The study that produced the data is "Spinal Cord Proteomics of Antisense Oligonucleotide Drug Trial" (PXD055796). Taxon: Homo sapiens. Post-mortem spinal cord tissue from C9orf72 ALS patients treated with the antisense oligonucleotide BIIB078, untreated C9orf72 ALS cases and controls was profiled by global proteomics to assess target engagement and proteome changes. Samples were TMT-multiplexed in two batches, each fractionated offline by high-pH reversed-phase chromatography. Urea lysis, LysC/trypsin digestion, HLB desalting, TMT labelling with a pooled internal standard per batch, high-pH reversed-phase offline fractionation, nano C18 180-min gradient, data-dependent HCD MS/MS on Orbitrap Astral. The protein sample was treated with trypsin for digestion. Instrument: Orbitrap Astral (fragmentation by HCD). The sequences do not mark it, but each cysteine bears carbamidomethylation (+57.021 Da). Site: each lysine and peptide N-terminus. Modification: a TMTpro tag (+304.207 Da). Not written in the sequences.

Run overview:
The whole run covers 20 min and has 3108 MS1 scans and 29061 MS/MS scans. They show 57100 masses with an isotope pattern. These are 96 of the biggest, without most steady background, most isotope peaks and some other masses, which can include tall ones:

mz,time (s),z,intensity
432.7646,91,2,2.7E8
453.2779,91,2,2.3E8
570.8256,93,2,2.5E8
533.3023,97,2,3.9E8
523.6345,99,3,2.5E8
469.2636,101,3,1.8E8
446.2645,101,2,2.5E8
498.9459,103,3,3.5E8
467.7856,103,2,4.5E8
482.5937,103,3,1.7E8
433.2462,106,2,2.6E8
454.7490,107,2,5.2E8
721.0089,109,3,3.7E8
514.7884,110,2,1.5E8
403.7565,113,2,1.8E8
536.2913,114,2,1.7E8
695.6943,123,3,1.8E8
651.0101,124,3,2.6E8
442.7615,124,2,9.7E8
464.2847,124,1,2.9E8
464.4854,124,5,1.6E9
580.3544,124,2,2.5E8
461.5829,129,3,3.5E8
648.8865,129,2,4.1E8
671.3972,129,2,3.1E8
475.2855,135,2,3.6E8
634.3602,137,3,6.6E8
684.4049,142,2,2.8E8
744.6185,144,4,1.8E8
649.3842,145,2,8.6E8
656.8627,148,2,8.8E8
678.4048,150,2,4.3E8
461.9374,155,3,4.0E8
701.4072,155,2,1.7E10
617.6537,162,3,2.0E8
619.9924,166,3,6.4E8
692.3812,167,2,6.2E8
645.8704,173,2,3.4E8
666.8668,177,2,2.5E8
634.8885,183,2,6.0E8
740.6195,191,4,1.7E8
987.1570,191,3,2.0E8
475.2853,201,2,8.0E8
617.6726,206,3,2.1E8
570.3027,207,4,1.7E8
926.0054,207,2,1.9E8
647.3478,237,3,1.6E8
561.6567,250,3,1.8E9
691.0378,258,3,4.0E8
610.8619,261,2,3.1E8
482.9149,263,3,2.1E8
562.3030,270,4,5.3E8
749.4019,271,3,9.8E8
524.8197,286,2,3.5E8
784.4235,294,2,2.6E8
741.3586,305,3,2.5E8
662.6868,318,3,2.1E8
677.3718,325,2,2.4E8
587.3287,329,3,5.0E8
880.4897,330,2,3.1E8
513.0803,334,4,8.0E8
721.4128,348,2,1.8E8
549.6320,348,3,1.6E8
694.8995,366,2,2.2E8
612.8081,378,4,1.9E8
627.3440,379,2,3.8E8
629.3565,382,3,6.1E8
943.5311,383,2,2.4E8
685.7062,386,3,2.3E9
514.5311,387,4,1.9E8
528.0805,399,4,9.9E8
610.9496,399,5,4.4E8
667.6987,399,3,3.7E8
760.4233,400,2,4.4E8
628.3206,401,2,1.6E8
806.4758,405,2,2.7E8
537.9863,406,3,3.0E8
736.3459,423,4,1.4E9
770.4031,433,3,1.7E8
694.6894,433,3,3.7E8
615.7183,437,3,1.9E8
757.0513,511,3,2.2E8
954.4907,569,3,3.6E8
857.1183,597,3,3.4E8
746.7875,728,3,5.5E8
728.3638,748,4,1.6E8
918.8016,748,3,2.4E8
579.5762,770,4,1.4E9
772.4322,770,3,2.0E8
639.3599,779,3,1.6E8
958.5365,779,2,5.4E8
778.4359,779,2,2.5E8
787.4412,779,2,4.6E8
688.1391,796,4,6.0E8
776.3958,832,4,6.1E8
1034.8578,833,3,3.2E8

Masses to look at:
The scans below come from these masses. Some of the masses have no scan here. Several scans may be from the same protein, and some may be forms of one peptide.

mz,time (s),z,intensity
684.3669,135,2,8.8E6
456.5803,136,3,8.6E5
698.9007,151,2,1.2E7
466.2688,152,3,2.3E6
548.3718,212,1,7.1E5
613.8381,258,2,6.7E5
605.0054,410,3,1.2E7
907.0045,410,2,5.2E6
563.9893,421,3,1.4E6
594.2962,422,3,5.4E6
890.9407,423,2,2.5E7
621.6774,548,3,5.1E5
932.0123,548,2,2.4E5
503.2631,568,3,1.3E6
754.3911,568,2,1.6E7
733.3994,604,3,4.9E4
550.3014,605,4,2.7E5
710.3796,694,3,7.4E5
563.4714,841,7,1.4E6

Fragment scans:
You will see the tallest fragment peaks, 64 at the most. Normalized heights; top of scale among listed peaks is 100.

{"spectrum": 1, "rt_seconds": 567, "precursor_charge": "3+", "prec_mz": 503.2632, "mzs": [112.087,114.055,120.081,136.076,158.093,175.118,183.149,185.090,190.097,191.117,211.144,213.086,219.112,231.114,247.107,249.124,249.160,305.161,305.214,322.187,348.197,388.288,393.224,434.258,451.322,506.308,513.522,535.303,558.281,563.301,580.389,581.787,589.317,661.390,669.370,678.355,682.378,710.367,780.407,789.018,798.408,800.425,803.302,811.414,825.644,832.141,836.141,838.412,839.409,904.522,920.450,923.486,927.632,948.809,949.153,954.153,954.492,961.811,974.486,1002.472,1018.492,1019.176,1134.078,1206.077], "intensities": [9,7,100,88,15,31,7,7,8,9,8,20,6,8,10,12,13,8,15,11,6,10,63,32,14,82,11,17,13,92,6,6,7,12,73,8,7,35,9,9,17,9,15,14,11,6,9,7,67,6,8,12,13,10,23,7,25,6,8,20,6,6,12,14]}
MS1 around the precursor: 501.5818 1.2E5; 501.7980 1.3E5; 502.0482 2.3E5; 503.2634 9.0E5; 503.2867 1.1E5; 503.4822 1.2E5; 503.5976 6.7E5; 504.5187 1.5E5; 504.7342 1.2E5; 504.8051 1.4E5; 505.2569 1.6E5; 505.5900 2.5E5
Rank 1: EEFEYIAFR
Confidence: 0.99
Protein: Endoplasmic reticulum junction formation protein lunapark (LNPK, Q9C0E8)
Assigned peaks:
mz,ion
120.081,immonium F
563.301,b2
136.076,immonium Y
506.308,y4
669.370,y5
839.409,b4
393.224,y3
710.367,b3
434.258,b1
175.118,y1
1002.472,b5
798.408,y6
535.303,a2
158.093,y1-NH3
305.214,cleaved tag
811.414,a4
322.187,y2
112.087,immonium R-NH3
191.117,int AF-CO
780.407,y6-H2O
305.161,y2-NH3
682.378,a3
219.112,int AF

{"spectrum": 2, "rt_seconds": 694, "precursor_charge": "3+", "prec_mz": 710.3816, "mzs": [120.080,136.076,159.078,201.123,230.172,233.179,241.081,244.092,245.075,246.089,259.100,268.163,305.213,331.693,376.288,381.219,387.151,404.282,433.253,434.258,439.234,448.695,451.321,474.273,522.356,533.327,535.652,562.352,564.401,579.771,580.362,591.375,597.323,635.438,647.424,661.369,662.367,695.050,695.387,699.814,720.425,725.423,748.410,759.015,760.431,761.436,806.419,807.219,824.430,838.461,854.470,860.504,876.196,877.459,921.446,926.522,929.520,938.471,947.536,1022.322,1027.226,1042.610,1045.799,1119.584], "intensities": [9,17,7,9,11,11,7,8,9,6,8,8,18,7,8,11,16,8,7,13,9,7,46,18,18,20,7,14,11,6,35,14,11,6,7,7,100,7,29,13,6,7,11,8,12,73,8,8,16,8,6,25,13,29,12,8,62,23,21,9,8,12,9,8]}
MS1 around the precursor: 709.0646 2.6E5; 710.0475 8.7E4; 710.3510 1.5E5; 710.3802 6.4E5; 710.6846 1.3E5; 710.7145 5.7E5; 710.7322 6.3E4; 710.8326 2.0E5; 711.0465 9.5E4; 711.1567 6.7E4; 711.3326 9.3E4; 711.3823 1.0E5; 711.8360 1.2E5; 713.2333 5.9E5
Rank 1: VEEVVSLMNEDEK
Confidence: 0.99
Protein: Inhibitor of nuclear factor kappa-B kinase subunit beta (IKBKB, O14920)
Assigned peaks:
mz,ion
662.367,b3
761.436,b4
929.520,b6-H2O
451.321,y1
580.362,y2
695.387,y3
860.504,b5
938.471,y5
947.536,b6
533.327,b2
305.213,cleaved tag
824.430,y4
562.352,y2-H2O
1042.610,b7-H2O
921.446,y5-NH3
201.123,int SL
245.075,int ED
244.092,int NE
806.419,y4-H2O
404.282,b1
376.288,a1
246.089,int MN

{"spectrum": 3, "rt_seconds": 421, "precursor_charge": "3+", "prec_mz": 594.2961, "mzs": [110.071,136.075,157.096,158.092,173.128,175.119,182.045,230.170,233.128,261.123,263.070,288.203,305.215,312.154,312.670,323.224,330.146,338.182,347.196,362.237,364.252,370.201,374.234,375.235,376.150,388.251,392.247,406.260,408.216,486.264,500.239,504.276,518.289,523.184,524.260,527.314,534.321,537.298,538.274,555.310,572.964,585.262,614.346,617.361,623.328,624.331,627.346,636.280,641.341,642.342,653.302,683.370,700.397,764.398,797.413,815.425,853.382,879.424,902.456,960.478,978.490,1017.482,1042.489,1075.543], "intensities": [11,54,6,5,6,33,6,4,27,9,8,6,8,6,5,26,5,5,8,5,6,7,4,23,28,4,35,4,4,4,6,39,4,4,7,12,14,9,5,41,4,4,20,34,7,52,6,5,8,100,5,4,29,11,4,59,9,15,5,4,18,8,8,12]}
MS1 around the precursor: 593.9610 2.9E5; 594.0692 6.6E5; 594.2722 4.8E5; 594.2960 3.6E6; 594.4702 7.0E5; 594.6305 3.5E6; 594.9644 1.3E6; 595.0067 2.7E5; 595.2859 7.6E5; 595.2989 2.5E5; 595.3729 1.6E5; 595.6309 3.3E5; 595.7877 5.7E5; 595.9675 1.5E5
Rank 1: SYSPYDM(ox)LESIR
Confidence: 0.99
Protein: Annexin A2 (ANXA2, P07355) (or a close relative)
Assigned peaks:
mz,ion
642.342,b3
815.425,y7-CH4SO
136.075,immonium Y
624.331,b3-H2O
555.310,b2
504.276,y4
392.247,b1
617.361,y5
175.119,y1
700.397,y6-CH4SO
376.150,int PYD
233.128,int PY-CO
375.235,y3
614.346,a3
978.490,y8-CH4SO
879.424,y7
527.314,a2
1075.543,y9-CH4SO
764.398,y6
537.298,b2-H2O
261.123,int PY
1017.482,b6
263.070,int DM(ox)
1042.489,y8
305.215,cleaved tag
288.203,y2
364.252,a1
158.092,y1-NH3
902.456,b5
572.964,parent-CH4SO^3
523.184,int PYDM(ox)
486.264,y4-H2O

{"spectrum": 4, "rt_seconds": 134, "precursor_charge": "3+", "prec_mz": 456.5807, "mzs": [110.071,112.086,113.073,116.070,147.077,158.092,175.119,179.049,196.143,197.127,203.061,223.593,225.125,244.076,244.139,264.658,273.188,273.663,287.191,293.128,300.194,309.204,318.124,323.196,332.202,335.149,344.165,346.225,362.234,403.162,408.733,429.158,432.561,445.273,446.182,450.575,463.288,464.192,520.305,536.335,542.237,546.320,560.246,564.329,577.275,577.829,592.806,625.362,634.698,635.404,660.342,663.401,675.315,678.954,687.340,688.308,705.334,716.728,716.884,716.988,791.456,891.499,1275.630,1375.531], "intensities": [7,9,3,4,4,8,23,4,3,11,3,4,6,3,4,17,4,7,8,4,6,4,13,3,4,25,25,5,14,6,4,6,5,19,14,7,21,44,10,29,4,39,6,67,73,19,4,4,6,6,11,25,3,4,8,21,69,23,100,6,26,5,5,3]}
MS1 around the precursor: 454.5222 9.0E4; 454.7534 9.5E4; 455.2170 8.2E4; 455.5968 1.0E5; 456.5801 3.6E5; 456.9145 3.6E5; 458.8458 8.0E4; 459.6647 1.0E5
Rank 1: GTTVQLECR
Confidence: 0.99
Protein: Neurofascin (NFASC, O94856)
Assigned peaks:
mz,ion
577.275,y4
705.334,y5
564.329,b3
464.192,y3
546.320,b3-H2O
536.335,a3
791.456,b5
344.165,y5-H2O^2
335.149,y2
663.401,b4
175.119,y1
688.308,y5-NH3
463.288,b2
445.273,b2-H2O
446.182,y3-H2O
362.234,b1
318.124,y2-NH3
112.086,immonium R-NH3
158.092,y1-NH3
450.575,parent-H2O^3
635.404,a4
403.162,int LEC
560.246,y4-NH3
223.593,y3-H2O^2

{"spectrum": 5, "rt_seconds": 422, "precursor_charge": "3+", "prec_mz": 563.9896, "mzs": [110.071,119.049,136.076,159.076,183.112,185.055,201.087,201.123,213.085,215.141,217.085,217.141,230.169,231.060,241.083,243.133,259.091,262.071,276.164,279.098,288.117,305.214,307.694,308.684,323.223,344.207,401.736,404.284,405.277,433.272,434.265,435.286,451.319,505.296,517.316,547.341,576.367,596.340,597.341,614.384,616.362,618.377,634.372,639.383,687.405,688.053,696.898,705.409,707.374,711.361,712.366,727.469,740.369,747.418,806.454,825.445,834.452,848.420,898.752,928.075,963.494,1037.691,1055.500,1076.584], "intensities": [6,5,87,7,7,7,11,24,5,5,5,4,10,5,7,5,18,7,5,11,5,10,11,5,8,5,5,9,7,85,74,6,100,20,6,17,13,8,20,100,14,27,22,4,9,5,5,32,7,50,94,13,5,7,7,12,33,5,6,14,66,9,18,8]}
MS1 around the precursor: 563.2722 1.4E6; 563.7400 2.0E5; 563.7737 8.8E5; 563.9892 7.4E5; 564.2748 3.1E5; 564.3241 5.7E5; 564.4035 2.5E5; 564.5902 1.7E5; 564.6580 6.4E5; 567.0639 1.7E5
Rank 1: ELSAEELYK
Confidence: 0.99
Protein: Eukaryotic translation initiation factor 4 gamma 3 (EIF4G3, O43432)
Assigned peaks:
mz,ion
614.384,y2
451.319,y1
136.076,immonium Y
963.494,b6
834.452,b5
705.409,b4
201.123,int LS
634.372,b3
259.091,int EE
547.341,b2
616.362,b3-H2O
727.469,y3
201.087,int AE
307.694,y2^2
305.214,cleaved tag
687.405,b4-H2O
1076.584,b7
241.083,int EE-H2O
806.454,a5
183.112,int LS-H2O
159.076,int SA
243.133,int EL
288.117,int SAE
215.141,int EL-CO

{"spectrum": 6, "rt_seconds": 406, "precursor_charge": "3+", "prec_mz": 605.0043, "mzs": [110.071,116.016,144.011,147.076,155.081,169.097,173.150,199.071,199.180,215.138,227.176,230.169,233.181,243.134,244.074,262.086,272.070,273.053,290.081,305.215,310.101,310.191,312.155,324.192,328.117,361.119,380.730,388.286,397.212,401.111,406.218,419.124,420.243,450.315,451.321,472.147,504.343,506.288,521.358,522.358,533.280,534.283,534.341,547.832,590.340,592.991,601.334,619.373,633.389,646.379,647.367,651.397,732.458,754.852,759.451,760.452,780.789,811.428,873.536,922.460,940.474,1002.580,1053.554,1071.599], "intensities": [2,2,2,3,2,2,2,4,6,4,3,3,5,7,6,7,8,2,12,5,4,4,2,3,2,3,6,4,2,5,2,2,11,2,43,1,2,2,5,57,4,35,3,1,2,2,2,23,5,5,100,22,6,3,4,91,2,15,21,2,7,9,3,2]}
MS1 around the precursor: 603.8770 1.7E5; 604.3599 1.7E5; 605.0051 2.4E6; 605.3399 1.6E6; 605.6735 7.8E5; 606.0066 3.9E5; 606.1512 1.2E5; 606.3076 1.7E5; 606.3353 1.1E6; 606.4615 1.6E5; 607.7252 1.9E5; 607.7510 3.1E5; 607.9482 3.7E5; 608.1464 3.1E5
Rank 1: DNILIECEAK
Confidence: 0.99
Protein: Neurofascin (NFASC, O94856)
Assigned peaks:
mz,ion
647.367,b3
760.452,b4
522.358,y2
451.321,y1
534.283,b2
619.373,a3
651.397,y3
873.536,b5
811.428,y4
290.081,int EC
420.243,b1
1002.580,b6
272.070,int EC-H2O
940.474,y5
243.134,int IE
262.086,int EC-CO
732.458,a4
199.180,int IL-CO
633.389,y3-H2O
401.111,int ECE-H2O
305.215,cleaved tag
215.138,int IE-CO
1053.554,y6
227.176,int IL
361.119,int CEA
419.124,int ECE
922.460,y5-H2O
397.212,y4-H2O^2
504.343,y2-H2O
406.218,y4^2
506.288,a2

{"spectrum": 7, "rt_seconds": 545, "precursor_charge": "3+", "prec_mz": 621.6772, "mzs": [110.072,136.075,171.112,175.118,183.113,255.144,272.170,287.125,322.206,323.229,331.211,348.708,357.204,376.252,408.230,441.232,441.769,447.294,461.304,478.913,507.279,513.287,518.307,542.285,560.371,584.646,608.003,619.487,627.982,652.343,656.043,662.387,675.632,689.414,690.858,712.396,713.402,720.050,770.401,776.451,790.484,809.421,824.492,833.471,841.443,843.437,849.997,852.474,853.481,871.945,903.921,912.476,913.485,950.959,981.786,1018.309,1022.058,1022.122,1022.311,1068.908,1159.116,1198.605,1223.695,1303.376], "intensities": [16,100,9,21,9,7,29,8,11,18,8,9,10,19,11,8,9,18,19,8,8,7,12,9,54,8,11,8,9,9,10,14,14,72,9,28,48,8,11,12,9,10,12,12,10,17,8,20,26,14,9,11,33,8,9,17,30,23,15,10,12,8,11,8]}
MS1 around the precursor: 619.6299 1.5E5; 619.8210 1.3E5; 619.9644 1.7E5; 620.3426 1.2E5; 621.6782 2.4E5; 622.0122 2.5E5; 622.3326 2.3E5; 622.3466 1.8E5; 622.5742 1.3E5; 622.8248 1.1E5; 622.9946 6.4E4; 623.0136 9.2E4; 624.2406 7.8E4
Rank 1: AALEYVAEPTLEPR
Confidence: 0.99
Protein: Kinase non-catalytic C-lobe domain-containing protein 1 (KNDC1, Q76NI1)
Assigned peaks:
mz,ion
136.075,immonium Y
689.414,b4
560.371,b3
272.170,y2
712.396,y6
175.118,y1
852.474,b5
376.252,b1
447.294,b2
912.476,y8
841.443,y7
441.232,int EPTL
255.144,y2-NH3

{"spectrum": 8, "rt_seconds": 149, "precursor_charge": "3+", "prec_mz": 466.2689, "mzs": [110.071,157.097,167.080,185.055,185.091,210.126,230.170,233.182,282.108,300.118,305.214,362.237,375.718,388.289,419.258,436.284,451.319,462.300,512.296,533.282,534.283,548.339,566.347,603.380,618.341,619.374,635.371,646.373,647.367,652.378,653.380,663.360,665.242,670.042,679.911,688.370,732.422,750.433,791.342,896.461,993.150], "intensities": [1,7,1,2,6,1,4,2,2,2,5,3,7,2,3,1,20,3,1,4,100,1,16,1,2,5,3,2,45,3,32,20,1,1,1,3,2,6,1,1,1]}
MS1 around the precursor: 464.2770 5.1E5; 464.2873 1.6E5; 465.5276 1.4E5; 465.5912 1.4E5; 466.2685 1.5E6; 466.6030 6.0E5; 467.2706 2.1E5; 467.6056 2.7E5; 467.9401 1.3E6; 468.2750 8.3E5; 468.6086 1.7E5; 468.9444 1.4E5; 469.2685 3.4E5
Rank 1: GGDLPSDK
Confidence: 0.99
Protein: Neurofascin (NFASC, O94856)
Assigned peaks:
mz,ion
534.283,b3
647.367,b4
653.380,y3
451.319,y1
566.347,y2
157.097,int PS-CO
375.718,y4^2
185.091,int PS
750.433,y4
619.374,a4
305.214,cleaved tag
362.237,b1
419.258,b2
635.371,y3-H2O
282.108,int PSD-H2O
732.422,y4-H2O
300.118,int PSD
548.339,y2-H2O
167.080,int PS-H2O

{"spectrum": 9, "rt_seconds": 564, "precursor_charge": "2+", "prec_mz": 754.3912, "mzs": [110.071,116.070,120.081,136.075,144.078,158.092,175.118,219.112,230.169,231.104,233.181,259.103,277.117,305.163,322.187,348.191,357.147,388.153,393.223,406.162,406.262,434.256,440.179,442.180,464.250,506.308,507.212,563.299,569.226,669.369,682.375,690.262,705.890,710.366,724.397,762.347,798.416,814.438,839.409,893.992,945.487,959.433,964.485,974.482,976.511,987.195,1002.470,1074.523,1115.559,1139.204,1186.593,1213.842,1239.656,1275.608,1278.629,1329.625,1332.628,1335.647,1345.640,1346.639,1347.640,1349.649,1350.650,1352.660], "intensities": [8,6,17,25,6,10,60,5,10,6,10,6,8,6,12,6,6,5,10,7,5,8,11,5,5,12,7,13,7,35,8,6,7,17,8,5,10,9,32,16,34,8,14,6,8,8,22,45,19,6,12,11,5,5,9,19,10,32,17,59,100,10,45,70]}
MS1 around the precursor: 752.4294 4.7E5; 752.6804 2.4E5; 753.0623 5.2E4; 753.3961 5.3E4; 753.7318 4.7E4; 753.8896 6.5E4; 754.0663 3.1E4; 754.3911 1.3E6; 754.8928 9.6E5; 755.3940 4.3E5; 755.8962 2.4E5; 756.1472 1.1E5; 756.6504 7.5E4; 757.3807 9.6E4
Same neutral mass as scan 1, at another charge and at about the same time. Shared peaks include scan 1's b4, b5, y1, y2, y3, y4, y5 and y6.
Rank 1: EEFEYIAFR
Confidence: 0.99
Protein: Endoplasmic reticulum junction formation protein lunapark (LNPK, Q9C0E8)
Assigned peaks:
mz,ion
175.118,y1
1074.523,y8
669.369,y5
945.487,y7
839.409,b4
136.075,immonium Y
1002.470,b5
1115.559,b6
120.081,immonium F
710.366,b3
563.299,b2
506.308,y4
322.187,y2
1186.593,b7
440.179,int FEY
798.416,y6
393.223,y3
158.092,y1-NH3
434.256,b1
682.375,a3
569.226,int EFEY
406.162,int EFE
974.482,a5
305.163,y2-NH3
348.191,int YIA
406.262,a1
388.153,int EFE-H2O

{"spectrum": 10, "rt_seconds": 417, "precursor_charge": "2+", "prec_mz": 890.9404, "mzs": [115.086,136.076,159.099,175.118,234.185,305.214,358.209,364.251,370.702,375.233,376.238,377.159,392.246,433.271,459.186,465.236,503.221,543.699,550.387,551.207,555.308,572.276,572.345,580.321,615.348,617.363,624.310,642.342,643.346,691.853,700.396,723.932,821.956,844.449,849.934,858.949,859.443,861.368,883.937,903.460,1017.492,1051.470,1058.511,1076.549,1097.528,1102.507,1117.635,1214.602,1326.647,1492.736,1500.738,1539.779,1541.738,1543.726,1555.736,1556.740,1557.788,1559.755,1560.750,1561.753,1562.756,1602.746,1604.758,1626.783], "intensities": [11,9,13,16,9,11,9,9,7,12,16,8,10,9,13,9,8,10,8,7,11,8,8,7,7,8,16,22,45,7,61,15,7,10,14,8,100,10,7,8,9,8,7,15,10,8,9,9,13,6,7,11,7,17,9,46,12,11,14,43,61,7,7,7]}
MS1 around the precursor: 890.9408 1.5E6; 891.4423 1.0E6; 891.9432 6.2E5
Same neutral mass as scan 3, in a different charge state and at about the same time. The peaks in common include that scan's b1, b2, b3, b6, y1, y3 and y5.
Rank 1: SYSPYDM(ox)LESIR
Confidence: 0.90
Protein: Annexin A2 (ANXA2, P07355) (or a close relative)
Assigned peaks:
mz,ion
700.396,y6-CH4SO
642.342,b3
175.118,y1
375.233,y3
555.308,b2
305.214,cleaved tag
392.246,b1
136.076,immonium Y
1017.492,b6
358.209,y3-NH3
364.251,a1
617.363,y5

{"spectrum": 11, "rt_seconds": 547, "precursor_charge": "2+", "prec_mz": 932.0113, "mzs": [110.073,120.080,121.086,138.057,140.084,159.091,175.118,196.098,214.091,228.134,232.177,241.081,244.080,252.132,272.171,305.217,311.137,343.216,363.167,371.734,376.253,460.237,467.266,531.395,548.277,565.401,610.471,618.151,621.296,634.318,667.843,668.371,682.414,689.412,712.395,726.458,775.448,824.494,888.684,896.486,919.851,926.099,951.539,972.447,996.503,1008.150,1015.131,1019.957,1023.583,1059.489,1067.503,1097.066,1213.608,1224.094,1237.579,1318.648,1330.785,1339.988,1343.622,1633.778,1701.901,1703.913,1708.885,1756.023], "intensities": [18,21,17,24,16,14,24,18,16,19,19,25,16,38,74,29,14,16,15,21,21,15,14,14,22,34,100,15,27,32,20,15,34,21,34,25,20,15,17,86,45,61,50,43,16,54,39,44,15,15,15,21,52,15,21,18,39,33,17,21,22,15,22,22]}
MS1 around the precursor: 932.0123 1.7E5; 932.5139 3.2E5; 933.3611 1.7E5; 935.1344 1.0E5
Same neutral mass as scan 7, in a different charge state and at about the same time. Recurring here: scan 7's b1, b4, y1, y2 and y6.
Rank 1: AALEYVAEPTLEPR
Confidence: 0.90
Protein: Kinase non-catalytic C-lobe domain-containing protein 1 (KNDC1, Q76NI1)
Assigned peaks:
mz,ion
272.171,y2
951.539,b6
712.395,y6
175.118,y1
376.253,b1
689.412,b4

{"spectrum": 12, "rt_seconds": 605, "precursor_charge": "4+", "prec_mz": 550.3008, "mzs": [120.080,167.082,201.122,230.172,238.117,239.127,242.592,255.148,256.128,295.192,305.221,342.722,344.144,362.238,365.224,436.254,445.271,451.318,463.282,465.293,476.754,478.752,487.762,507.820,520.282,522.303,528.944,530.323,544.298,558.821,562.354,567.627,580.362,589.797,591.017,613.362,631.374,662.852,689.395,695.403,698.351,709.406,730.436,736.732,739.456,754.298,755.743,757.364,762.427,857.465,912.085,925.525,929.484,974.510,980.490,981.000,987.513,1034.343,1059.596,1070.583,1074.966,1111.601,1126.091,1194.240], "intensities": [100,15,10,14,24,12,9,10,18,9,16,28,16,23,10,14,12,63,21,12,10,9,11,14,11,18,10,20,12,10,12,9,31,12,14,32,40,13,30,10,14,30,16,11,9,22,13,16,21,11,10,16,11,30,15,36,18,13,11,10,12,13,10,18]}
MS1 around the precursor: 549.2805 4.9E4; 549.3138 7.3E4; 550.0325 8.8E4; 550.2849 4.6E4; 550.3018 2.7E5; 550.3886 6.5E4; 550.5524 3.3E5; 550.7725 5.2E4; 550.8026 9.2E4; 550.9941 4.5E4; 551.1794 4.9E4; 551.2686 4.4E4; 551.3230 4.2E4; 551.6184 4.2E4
Rank 1: GPATVEDLPSAFEEK
Confidence: 0.99
Protein: PDZ domain-containing protein GIPC1 (GIPC1, O14908)
Assigned peaks:
mz,ion
120.080,immonium F
451.318,y1
631.374,b4
613.362,b4-H2O
580.362,y2
974.510,b7
709.406,y3
238.117,int PSA-H2O
362.238,b1
530.323,b3
256.128,int PSA
730.436,b5
344.144,int VED
1111.601,y7
562.354,y2-H2O

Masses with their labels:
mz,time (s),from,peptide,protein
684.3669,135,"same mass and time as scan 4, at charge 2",GTTVQLECR,NFASC
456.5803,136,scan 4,GTTVQLECR,NFASC
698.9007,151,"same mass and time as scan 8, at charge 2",GGDLPSDK,NFASC
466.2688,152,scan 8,GGDLPSDK,NFASC
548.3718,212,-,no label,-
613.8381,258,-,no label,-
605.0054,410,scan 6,DNILIECEAK,NFASC
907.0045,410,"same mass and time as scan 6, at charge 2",DNILIECEAK,NFASC
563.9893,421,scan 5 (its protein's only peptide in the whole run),ELSAEELYK,EIF4G3 (rests on one peptide)
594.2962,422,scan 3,SYSPYDM(ox)LESIR,ANXA2 (or a close relative)
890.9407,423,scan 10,SYSPYDM(ox)LESIR,ANXA2 (or a close relative)
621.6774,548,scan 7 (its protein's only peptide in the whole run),AALEYVAEPTLEPR,KNDC1 (rests on one peptide)
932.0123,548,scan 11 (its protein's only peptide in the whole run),AALEYVAEPTLEPR,KNDC1 (rests on one peptide)
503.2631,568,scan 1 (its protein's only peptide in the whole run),EEFEYIAFR,LNPK (rests on one peptide)
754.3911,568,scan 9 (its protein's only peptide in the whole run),EEFEYIAFR,LNPK (rests on one peptide)
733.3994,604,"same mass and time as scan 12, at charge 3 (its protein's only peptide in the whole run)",GPATVEDLPSAFEEK,GIPC1 (rests on one peptide)
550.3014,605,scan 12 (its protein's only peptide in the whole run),GPATVEDLPSAFEEK,GIPC1 (rests on one peptide)
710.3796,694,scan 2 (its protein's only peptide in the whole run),VEEVVSLMNEDEK,IKBKB (rests on one peptide)
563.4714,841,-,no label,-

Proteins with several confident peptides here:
- Scans 4, 6 and 8: 3 peptides of Neurofascin (NFASC, O94856). These scans cover residues 57-66, 284-291 and 536-544 of its 1347 residues.